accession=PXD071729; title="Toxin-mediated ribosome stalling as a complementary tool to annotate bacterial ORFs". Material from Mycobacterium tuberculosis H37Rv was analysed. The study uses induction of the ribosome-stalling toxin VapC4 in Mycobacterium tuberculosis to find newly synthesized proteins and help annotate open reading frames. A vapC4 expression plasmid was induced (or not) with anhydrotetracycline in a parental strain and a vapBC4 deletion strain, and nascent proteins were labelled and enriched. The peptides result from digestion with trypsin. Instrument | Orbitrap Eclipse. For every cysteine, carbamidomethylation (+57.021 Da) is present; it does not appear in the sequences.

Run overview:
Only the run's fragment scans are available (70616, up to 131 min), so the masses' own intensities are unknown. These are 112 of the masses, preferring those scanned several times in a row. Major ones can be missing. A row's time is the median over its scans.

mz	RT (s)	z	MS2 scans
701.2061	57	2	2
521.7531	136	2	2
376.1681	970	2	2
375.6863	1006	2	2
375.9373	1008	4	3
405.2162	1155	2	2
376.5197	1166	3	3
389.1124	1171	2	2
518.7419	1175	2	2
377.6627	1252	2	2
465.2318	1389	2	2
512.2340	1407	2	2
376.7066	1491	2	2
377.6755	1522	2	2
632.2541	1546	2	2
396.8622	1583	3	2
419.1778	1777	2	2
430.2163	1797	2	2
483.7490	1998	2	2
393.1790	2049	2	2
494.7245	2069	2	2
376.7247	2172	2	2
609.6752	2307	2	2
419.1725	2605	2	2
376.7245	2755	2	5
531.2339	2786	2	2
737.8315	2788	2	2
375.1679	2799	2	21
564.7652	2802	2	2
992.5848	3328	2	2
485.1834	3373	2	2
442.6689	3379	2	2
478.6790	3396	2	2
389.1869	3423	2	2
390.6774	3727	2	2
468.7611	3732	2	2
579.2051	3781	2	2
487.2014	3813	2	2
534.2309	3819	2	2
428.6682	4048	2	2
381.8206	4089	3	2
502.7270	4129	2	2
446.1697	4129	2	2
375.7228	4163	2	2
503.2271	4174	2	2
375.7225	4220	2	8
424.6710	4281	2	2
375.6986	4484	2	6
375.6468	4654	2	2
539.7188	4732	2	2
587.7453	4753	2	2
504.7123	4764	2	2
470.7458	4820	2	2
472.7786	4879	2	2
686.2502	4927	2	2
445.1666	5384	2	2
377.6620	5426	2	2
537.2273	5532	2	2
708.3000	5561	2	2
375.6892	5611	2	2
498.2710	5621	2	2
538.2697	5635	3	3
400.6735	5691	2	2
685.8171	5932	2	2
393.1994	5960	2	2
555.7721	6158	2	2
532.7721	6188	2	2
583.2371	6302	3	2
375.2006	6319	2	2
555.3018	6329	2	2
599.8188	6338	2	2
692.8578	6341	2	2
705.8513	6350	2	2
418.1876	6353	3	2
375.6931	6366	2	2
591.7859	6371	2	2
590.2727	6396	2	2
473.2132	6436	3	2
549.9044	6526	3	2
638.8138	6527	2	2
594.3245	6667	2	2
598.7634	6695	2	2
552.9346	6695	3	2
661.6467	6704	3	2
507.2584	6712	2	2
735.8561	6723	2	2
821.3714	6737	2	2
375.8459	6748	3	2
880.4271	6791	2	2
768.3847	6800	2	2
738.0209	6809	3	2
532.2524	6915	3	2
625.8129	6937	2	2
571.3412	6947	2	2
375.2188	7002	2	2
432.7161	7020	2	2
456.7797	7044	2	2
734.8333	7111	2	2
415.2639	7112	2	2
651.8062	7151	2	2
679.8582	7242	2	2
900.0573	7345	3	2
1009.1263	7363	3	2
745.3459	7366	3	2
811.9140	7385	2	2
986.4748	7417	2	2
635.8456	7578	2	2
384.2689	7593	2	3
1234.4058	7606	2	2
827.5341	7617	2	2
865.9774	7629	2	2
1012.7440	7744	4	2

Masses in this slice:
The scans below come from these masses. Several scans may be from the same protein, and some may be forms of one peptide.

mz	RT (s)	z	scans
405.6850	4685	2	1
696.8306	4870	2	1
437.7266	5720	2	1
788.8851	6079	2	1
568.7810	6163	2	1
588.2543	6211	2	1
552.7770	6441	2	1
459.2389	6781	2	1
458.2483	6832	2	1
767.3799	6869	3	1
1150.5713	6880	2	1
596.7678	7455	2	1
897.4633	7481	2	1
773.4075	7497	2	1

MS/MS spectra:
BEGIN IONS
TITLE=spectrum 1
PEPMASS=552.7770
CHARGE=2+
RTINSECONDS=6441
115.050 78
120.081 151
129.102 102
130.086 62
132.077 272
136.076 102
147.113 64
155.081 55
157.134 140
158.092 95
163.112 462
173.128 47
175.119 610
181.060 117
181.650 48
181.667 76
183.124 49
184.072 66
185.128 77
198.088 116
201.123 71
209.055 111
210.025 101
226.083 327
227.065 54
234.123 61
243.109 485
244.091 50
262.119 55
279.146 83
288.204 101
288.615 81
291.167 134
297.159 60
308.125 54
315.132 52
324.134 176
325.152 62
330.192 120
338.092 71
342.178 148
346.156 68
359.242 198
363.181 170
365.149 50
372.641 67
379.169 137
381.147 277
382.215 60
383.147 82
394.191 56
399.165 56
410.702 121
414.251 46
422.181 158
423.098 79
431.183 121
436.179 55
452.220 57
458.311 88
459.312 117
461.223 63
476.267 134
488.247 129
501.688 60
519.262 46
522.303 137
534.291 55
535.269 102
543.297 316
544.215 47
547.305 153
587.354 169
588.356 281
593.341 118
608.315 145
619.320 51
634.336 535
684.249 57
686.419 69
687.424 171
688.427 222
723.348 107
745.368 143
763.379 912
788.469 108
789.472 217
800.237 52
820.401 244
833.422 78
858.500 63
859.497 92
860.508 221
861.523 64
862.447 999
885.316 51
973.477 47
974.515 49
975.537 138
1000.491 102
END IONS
Peak annotations:
158.09  y(1)-NH3
175.12  y(1)
226.08  b(2)-NH3
243.11  b(2)
325.15  b(3)-NH3
342.18  b(3)
346.16  y(3)-NH3
363.18  y(3)
476.27  y(4)
547.31  y(5)
634.34  y(6)
745.37  y(7)-H2O
763.38  y(7)
862.45  y(8)
973.48  y(9)-NH3
Best match: NQVESAIGMR (high)
From: ATP synthase subunit a (atpB, P9WPV7)
Probably mixed in: QDATVEVAIR, 2+, precursor 551.30. Ions: b(2) 244.09, y(2) 288.20, b(3) 315.13, y(3) 359.24, y(4) 458.31, y(5) 587.35, y(6) 686.42

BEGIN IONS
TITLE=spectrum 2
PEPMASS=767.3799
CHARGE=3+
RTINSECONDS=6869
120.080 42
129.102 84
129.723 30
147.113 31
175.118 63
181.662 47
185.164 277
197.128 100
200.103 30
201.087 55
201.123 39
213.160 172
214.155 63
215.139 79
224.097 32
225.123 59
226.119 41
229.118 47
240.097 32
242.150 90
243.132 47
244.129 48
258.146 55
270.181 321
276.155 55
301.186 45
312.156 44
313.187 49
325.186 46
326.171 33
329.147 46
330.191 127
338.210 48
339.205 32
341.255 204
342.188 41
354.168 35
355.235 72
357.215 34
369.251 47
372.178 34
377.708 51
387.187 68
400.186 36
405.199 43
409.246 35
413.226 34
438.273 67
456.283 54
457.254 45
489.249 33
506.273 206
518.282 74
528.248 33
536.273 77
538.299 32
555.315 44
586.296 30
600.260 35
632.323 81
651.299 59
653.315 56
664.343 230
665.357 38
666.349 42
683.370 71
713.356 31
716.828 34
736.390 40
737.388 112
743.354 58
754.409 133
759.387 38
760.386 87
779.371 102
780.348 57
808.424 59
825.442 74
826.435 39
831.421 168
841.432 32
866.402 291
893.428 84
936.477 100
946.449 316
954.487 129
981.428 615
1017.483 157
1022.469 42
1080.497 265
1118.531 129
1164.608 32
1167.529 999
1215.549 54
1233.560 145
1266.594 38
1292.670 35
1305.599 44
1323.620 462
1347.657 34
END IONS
Peak annotations:
129.10  y(1)-H2O
147.11  y(1)
214.16  a(2)
225.12  b(2)-NH3
242.15  b(2)
258.15  y(2)-H2O
276.16  y(2)
329.15  int. AEQ
338.21  b(3)-NH3
355.24  b(3)
372.18  y(6)-NH3^2+
387.19  y(3)-H2O
405.20  y(3)
409.25  b(4)-NH3
518.28  y(4)
555.32  b(5)
632.32  y(5)
665.36  b(6)-H2O
666.35  b(6)-NH3
683.37  b(6)
736.39  b(7)-H2O
737.39  b(7)-NH3
743.35  y(6)-NH3
754.41  b(7)
760.39  y(6)
808.42  b(8)-NH3
825.44  b(8)
831.42  y(7)
936.48  b(9)-H2O
946.45  y(8)
954.49  b(9)
1017.48  y(9)
1118.53  y(10)
1215.55  y(11)-H2O
1233.56  y(11)
Best match: QLIAEQAAEIDTADAQNLEEK (high)
From: UDP-galactopyranose mutase (glf, P9WIQ1)

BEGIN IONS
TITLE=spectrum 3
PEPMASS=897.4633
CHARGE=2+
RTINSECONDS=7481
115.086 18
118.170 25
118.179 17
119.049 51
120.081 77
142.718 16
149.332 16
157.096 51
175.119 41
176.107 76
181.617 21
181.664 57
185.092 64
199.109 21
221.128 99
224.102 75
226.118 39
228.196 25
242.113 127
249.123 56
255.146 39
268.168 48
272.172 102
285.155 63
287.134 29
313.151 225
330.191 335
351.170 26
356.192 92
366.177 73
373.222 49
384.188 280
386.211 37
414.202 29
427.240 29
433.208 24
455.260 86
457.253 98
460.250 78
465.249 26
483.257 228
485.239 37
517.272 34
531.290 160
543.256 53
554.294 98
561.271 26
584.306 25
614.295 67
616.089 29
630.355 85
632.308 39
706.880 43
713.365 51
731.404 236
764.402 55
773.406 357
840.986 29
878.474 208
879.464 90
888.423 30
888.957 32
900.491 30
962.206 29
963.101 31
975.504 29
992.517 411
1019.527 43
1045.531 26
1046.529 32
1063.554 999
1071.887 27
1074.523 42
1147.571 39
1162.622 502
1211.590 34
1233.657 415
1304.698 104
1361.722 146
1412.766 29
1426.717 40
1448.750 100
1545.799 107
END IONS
Peak annotations:
120.08  immonium F
157.10  int. PS-CO
175.12  y(1)
185.09  int. PS
199.11  int. TP
221.13  a(2)
224.10  int. PSG-H2O
242.11  int. PSG
249.12  b(2)
255.15  y(2)-NH3
272.17  y(2)
285.16  int. VAN
287.13  int. SGAA
313.15  int. PSGA
356.19  y(3)-NH3
373.22  y(3)
384.19  int. PSGAA
433.21  b(4)
460.25  y(4)
483.26  int. PSGAAV
531.29  y(5)
543.26  b(6)-H2O
561.27  b(6)
614.30  b(7)-H2O
630.36  y(6)
632.31  b(7)
713.37  b(8)-H2O
731.40  y(7)
764.40  y(16)-H2O^2+
773.41  y(16)^2+
878.47  y(8)
888.96  p-NH3^2+
992.52  y(9)
1046.53  y(10)-NH3
1063.55  y(10)
1162.62  y(11)
1233.66  y(12)
1304.70  y(13)
1361.72  y(14)
1448.75  y(15)
1545.80  y(16)
Best match: FTPSGAAVANFTVASTPR (high)
From: Single-stranded DNA-binding protein (ssb, P9WGD5)

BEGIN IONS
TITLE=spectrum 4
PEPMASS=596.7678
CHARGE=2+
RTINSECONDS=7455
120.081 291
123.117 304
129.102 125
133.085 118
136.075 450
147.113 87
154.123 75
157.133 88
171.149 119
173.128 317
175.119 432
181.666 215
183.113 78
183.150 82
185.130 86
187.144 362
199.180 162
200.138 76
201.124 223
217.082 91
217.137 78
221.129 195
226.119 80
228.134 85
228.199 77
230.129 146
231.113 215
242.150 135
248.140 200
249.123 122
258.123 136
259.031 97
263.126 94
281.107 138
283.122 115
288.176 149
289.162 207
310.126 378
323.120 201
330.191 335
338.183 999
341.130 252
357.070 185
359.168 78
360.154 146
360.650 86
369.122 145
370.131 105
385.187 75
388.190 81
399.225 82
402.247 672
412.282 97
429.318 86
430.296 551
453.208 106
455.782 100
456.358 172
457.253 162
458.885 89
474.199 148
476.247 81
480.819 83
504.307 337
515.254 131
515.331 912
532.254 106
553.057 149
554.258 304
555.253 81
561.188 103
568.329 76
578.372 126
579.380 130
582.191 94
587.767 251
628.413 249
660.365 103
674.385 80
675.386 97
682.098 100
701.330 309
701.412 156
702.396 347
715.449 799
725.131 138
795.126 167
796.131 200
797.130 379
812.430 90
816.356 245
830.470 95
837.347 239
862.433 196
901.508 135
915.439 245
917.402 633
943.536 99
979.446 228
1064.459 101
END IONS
Peak annotations:
120.08  immonium F
136.08  immonium Y
175.12  y(1)
248.14  a(2)
258.12  b(2)-H2O
338.18  y(2)
359.17  b(3)-H2O
360.15  b(3)-NH3
453.21  y(3)
474.20  b(4)-H2O
554.26  y(4)
587.77  p-H2O^2+
701.33  y(5)
816.36  y(6)
837.35  b(7)-H2O
917.40  y(7)
1064.46  y(8)
Best match: QFTDFTDYR (high)
From: UDP-galactopyranose mutase (glf, P9WIQ1)

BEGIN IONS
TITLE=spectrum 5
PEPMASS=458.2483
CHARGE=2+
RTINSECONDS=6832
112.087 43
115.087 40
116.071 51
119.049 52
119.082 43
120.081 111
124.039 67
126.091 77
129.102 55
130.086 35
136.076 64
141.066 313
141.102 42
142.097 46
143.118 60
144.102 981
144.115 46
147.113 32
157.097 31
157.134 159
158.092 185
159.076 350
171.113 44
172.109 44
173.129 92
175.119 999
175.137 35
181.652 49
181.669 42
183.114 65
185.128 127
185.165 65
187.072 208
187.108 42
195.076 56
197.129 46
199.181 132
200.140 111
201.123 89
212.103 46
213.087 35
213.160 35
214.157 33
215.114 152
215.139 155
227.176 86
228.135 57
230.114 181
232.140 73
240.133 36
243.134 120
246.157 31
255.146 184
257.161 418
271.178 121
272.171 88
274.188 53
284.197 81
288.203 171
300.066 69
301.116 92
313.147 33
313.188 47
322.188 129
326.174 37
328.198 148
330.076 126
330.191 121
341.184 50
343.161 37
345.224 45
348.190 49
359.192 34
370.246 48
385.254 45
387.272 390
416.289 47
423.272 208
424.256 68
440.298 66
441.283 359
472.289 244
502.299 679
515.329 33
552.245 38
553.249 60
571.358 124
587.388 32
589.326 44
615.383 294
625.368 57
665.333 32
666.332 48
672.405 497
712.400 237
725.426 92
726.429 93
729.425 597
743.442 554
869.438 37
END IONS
Peak annotations:
112.09  immonium R-NH3
158.09  y(1)-NH3
159.08  a(2)
175.12  y(1)
187.07  b(2)
271.18  y(2)-NH3
288.20  y(2)
301.12  b(3)
343.16  int. NLD
370.25  y(3)-NH3
387.27  y(3)
502.30  y(4)
615.38  y(5)
712.40  y(6)-NH3
729.43  y(6)
Best match: GENLDVIR (high)
From: Methyltransferase type 12 domain-containing protein (Rv2954c, I6X5U4)

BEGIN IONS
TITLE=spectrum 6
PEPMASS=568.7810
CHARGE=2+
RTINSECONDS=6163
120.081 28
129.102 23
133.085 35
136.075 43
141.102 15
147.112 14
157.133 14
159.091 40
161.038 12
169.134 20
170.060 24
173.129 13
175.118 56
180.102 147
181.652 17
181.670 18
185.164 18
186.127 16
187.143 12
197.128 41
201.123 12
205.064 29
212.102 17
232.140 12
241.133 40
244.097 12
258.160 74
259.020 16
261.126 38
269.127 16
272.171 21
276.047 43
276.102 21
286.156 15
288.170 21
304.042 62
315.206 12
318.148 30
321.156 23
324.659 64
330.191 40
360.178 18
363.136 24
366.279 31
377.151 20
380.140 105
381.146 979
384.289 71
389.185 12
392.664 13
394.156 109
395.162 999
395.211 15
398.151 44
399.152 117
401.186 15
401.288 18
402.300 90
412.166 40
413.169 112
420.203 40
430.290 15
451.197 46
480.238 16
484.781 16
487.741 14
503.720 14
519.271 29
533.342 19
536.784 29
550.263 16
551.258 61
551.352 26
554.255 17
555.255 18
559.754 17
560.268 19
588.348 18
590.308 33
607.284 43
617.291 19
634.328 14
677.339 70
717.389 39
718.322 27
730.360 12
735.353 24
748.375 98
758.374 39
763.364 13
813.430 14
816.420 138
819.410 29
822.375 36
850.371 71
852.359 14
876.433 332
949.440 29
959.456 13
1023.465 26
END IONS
Peak annotations:
175.12  y(1)
197.13  b(2)-CH4SO
232.14  y(2)
261.13  b(2)
318.15  b(3)
389.19  b(4)
420.20  y(4)
503.72  y(11)-NH3^2+
519.27  y(5)
536.78  p-CH4SO^2+
560.27  p-NH3^2+
590.31  y(6)
677.34  y(7)
730.36  y(8)-H2O
748.38  y(8)
819.41  y(9)
876.43  y(10)
1023.47  y(11)
Best match: IM[Oxidation]GAASAVGMGR (high)
From: Acyl-CoA dehydrogenase FadE12 (fadE12, P9WQG3)
Probably mixed in: WVDQGVGCSK, 2+, precursor 568.26. Ions: y(1) 147.11, b(2) 286.16, y(4) 451.20, y(5) 550.26, y(6) 607.28, y(8) 850.37, y(9) 949.44

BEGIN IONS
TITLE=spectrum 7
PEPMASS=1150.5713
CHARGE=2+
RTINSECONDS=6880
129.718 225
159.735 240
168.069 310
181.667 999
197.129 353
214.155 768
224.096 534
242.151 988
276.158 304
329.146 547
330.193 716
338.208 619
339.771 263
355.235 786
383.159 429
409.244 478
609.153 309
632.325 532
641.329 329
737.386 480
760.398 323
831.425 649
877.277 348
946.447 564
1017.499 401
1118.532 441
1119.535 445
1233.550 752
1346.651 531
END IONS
The same neutral mass as scan 2, at another charge and at about the same time. The peaks in common include that scan's y(2), y(5), y(6), y(7), y(8), y(9), y(10) and y(11).
Peak annotations:
214.16  a(2)
242.15  b(2)
276.16  y(2)
329.15  int. AEQ
338.21  b(3)-NH3
355.24  b(3)
409.24  b(4)-NH3
632.33  y(5)
737.39  b(7)-NH3
760.40  y(6)
831.43  y(7)
946.45  y(8)
1017.50  y(9)
1118.53  y(10)
1119.54  y(10) iso1
1233.55  y(11)
1346.65  y(12)
Best match: QLIAEQAAEIDTADAQNLEEK (high)
From: UDP-galactopyranose mutase (glf, P9WIQ1)

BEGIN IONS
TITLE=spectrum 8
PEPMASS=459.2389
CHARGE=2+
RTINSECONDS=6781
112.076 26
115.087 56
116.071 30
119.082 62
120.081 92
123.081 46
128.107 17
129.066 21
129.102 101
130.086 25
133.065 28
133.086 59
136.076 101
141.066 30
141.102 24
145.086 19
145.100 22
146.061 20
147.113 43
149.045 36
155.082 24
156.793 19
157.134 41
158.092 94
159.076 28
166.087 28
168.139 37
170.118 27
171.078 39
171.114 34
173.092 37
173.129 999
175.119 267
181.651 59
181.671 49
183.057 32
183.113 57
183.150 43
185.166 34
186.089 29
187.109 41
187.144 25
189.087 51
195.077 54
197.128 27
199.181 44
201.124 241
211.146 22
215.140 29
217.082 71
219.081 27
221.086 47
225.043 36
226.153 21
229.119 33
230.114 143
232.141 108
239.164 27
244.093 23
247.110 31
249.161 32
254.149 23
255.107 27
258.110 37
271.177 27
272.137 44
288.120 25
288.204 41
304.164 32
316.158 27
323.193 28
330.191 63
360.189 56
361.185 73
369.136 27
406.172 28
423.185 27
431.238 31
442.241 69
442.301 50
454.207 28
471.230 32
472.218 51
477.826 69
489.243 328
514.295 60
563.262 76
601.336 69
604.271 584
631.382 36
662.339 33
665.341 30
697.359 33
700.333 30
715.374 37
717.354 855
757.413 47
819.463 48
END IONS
Peak annotations:
158.09  y(1)-NH3
173.13  a(2)
175.12  y(1)
183.11  b(2)-H2O
201.12  b(2)
229.12  int. LD
230.11  int. QE-CO
232.14  y(2)
244.09  int. DQ
258.11  int. QE
361.19  y(3)
471.23  y(4)-H2O
472.22  y(4)-NH3
489.24  y(4)
604.27  y(5)
700.33  y(6)-NH3
717.35  y(6)
Best match: SLLDQEGR (high)
From: Protein Rv2204c (Rv2204c, P9WMN5)

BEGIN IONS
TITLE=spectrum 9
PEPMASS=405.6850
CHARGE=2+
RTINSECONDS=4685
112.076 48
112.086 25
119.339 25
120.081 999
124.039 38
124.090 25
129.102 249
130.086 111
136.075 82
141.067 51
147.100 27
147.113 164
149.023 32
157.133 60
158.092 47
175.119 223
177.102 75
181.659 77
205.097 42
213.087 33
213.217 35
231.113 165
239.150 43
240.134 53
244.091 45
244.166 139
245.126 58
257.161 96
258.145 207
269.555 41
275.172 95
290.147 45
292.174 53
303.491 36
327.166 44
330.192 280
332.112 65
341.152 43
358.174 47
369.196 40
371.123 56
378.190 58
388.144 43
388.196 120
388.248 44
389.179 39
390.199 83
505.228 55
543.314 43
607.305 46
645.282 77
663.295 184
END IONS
Peak annotations:
120.08  immonium F
129.10  y(1)-H2O
130.09  y(1)-NH3
147.11  y(1)
177.10  a(2)
205.10  b(2)
244.09  int. DQ
257.16  y(2)-H2O
258.15  y(2)-NH3
275.17  y(2)
332.11  int. TDD
390.20  y(3)
505.23  y(4)
645.28  y(6)-H2O
663.30  y(6)
Best match: FGTDDQK (high)
From: Acyl-CoA dehydrogenase FadE12 (fadE12, P9WQG3)

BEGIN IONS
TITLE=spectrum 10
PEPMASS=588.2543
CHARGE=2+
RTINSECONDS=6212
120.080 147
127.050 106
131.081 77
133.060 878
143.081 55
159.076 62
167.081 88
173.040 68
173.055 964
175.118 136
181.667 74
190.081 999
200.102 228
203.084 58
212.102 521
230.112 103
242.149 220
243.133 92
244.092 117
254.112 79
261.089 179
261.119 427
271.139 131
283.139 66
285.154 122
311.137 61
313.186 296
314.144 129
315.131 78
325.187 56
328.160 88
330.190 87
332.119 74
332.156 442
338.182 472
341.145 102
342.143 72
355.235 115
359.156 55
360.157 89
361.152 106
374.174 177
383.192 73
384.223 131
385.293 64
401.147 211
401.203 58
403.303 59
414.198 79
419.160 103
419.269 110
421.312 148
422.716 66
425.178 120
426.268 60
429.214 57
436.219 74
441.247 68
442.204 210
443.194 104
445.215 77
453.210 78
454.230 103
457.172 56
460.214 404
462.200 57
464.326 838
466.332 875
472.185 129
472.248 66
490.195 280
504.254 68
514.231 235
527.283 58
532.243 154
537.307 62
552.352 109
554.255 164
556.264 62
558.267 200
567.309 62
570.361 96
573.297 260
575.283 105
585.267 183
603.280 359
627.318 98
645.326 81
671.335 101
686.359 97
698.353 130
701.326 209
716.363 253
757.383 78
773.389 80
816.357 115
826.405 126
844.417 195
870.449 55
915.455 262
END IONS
Compared with scan 4, this peptide measures about 17.03 Da lighter. Recurring here: that scan's y(1), y(2), y(3), y(4), y(5) and y(6).
Peak annotations:
120.08  immonium F
175.12  y(1)
332.16  a(3)
338.18  y(2)
342.14  b(3)-H2O
360.16  b(3)
453.21  y(3)
457.17  b(4)-H2O
554.26  y(4)
701.33  y(5)
816.36  y(6)
Best match: [Gln->pyro-Glu]-QFTDFTDYR (fairly high)
From: UDP-galactopyranose mutase (glf, P9WIQ1)
Probably mixed in: ASAMELLQAAGN, 2+, precursor 588.29. Ions: y(1) 133.06, b(2) 159.08, y(2) 190.08, b(3) 230.11, y(3) 261.12, b(4) 361.15, y(5) 460.21, b(5) 490.20, y(6) 573.30, b(6) 603.28, b(7) 716.36, b(9) 915.46

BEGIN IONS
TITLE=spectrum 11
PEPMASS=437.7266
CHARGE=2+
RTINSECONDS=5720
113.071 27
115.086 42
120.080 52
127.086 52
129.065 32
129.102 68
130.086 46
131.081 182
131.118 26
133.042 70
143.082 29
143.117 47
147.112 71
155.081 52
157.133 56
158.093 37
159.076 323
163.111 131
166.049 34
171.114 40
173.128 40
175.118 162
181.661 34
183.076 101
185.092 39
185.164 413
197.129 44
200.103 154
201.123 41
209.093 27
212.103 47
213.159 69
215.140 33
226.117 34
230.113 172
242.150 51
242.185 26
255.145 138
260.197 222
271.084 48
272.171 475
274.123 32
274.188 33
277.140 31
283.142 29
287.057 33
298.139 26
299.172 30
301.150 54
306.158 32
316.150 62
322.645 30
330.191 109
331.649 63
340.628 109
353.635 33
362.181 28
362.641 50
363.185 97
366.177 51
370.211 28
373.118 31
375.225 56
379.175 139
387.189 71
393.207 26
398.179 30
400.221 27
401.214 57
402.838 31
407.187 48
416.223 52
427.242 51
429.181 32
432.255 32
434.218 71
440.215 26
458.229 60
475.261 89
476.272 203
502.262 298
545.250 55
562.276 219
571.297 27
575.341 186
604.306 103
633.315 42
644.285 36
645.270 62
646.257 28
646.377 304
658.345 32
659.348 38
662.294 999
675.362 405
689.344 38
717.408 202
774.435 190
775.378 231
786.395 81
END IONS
Peak annotations:
133.04  immonium C(cam)
158.09  y(1)-NH3
175.12  y(1)
185.16  a(2)
213.16  b(2)
255.15  y(2)-NH3
272.17  y(2)
322.65  y(5)-H2O^2+
331.65  y(5)^2+
401.21  y(3)
502.26  y(4)
644.29  y(5)-H2O
645.27  y(5)-NH3
662.29  y(5)
775.38  y(6)
Best match: VLCTEPR (high)
From: Methyltransferase type 12 domain-containing protein (Rv2954c, I6X5U4)
Probably mixed in: TGAAVTDIK, 2+, precursor 438.25. Ions: y(1) 147.11, b(2) 159.08, b(3) 230.11, y(2) 260.20, b(4) 301.15, y(3) 375.23, b(5) 400.22, y(4) 476.27, y(5) 575.34, y(6) 646.38, y(8) 774.44

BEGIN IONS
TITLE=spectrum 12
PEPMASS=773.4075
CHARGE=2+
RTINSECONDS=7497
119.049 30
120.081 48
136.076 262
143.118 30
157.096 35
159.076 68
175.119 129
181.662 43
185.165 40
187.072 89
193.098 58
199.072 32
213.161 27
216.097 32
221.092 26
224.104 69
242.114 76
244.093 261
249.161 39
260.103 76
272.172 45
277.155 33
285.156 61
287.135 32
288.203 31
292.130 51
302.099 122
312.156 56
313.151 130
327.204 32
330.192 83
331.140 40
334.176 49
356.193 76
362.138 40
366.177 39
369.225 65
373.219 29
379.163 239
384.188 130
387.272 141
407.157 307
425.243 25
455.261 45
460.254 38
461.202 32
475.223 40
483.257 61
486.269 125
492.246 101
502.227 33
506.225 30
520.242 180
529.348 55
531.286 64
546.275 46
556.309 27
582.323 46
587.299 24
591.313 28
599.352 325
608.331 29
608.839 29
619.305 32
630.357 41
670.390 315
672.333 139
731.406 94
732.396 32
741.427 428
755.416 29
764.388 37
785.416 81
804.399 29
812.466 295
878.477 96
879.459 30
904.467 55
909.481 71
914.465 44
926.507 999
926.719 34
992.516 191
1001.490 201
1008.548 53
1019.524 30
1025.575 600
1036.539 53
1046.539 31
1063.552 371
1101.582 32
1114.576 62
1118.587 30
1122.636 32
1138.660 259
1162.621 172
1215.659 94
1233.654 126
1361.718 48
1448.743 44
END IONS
Relative to scan 3, this peptide measures about 248.11 Da lighter. Recurring here: scan 3's y(7), y(8), y(9), y(10), y(11), y(12), y(14) and y(15). Moved by the same mass: that scan's b(6) to 313.15 (b(4) here), b(7) to 384.19 (b(5) here).
Peak annotations:
120.08  immonium F
157.10  a(2)
175.12  y(1)
216.10  int. SGA
224.10  b(3)-H2O
242.11  b(3)
272.17  y(2)
285.16  a(4)
287.14  int. SGAA
313.15  b(4)
356.19  y(3)-NH3
366.18  b(5)-H2O
373.22  y(3)
384.19  b(5)
455.26  a(6)
460.25  y(4)
483.26  b(6)
531.29  y(5)
608.33  y(12)-H2O^2+
630.36  y(6)
731.41  y(7)
878.48  y(8)
992.52  y(9)
1063.55  y(10)
1162.62  y(11)
1215.66  y(12)-H2O
1233.65  y(12)
1361.72  y(14)
1448.74  y(15)
Best match: PSGAAVANFTVASTPR (high)
From: Single-stranded DNA-binding protein (ssb, P9WGD5)
Probably mixed in: DAGYLVNAAAPDVIR, 2+, precursor 772.91. Ions: b(2) 187.07, b(3) 244.09, y(2) 288.20, y(3) 387.27, b(4) 407.16, b(5) 520.24, y(5) 599.35, b(6) 619.31, y(6) 670.39, y(7) 741.43, y(8) 812.47, y(9) 926.51, y(10) 1025.58, y(11) 1138.66

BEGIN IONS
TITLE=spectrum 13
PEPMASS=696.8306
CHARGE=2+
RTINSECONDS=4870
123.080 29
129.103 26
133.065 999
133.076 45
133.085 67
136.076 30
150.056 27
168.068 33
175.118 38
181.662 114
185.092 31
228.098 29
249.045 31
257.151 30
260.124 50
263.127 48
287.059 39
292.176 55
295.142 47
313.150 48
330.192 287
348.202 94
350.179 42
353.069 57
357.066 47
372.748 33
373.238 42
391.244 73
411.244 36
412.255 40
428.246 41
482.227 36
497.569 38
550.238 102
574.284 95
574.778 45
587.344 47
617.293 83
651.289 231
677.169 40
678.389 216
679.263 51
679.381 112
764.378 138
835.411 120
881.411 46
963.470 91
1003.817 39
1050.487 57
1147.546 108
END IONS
Peak annotations:
175.12  y(1)
228.10  b(3)-H2O
260.12  int. TGT
295.14  int. PSQ-H2O
313.15  int. PSQ
550.24  y(5)
574.28  y(11)^2+
651.29  y(6)
764.38  y(7)
835.41  y(8)
963.47  y(9)
1050.49  y(10)
1147.55  y(11)
Best match: ASSPSQAITGTGCR (high)
From: Methyltransferase type 12 domain-containing protein (Rv2954c, I6X5U4)

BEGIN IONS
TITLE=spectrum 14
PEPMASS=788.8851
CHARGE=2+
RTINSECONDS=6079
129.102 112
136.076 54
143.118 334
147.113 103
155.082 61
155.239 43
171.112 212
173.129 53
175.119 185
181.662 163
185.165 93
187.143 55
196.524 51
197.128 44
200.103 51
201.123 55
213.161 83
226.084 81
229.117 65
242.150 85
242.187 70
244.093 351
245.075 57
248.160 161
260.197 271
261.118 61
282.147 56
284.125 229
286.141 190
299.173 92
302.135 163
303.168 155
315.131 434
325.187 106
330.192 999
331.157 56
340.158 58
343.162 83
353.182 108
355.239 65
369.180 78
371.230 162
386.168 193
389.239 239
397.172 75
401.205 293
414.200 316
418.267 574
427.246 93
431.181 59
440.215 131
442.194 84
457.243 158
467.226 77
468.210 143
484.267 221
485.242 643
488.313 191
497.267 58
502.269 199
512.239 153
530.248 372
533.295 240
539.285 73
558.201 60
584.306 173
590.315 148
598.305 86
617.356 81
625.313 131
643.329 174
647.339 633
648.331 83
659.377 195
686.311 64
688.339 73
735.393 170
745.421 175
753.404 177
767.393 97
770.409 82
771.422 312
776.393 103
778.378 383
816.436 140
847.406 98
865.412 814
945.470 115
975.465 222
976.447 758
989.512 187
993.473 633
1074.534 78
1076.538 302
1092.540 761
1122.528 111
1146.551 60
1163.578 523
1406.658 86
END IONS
Peak annotations:
129.10  y(1)-H2O
143.12  a(2)
147.11  y(1)
171.11  b(2)
200.10  int. QA
244.09  int. DQ
248.16  y(2)
286.14  b(3)
299.17  int. QAV
315.13  int. DQA
343.16  int. VDQ
397.17  b(4)-NH3
414.20  b(4)
418.27  y(4)
457.24  a(5)
467.23  b(5)-H2O
468.21  b(5)-NH3
485.24  b(5)
533.30  y(5)
584.31  b(6)
590.32  y(6)
647.34  y(7)
778.38  y(8)
847.41  y(9)-H2O
865.41  y(9)
975.47  y(10)-H2O
976.45  y(10)-NH3
993.47  y(10)
1074.53  y(11)-H2O
1092.54  y(11)
1146.55  y(12)-NH3
1163.58  y(12)
1406.66  y(14)
Best match: AVDQAVQSMGGN[Deamidated]GLTK (high)
From: Acyl-CoA dehydrogenase FadE12 (fadE12, P9WQG3)

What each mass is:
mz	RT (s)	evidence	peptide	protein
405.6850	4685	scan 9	FGTDDQK	fadE12
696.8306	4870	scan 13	ASSPSQAITGTGCR	Methyltransferase type 12 domain-containing protein (I6X5U4)
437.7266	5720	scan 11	VLCTEPR	Methyltransferase type 12 domain-containing protein (I6X5U4)
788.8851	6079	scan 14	AVDQAVQSMGGN[Deamidated]GLTK	fadE12
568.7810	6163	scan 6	IM[Oxidation]GAASAVGMGR	fadE12
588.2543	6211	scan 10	[Gln->pyro-Glu]-QFTDFTDYR	glf
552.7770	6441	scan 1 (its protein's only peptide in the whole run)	NQVESAIGMR	atpB (rests on one peptide)
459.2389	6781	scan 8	SLLDQEGR	Rv2204c
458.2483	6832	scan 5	GENLDVIR	Methyltransferase type 12 domain-containing protein (I6X5U4)
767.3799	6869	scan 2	QLIAEQAAEIDTADAQNLEEK	glf
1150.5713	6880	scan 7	QLIAEQAAEIDTADAQNLEEK	glf
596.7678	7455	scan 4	QFTDFTDYR	glf
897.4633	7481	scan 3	FTPSGAAVANFTVASTPR	ssb
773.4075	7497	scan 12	PSGAAVANFTVASTPR	ssb

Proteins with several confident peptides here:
- Scans 2, 4, 7 and 10: 2 peptides of UDP-galactopyranose mutase (glf, P9WIQ1). These scans cover residues 80-88 and 124-144 of its 399 residues.
- Scans 3 and 12: 2 peptides of Single-stranded DNA-binding protein (ssb, P9WGD5). These scans cover residues 21-38 of its 164 residues.
- Scans 5, 11 and 13: 3 peptides of Methyltransferase type 12 domain-containing protein (Rv2954c, I6X5U4). These scans cover residues 64-78 and 156-169 of its 241 residues.
- Scans 6, 9 and 14: 3 peptides of Acyl-CoA dehydrogenase FadE12 (fadE12, P9WQG3). These scans cover residues 103-109, 246-257 and 334-349 of its 388 residues.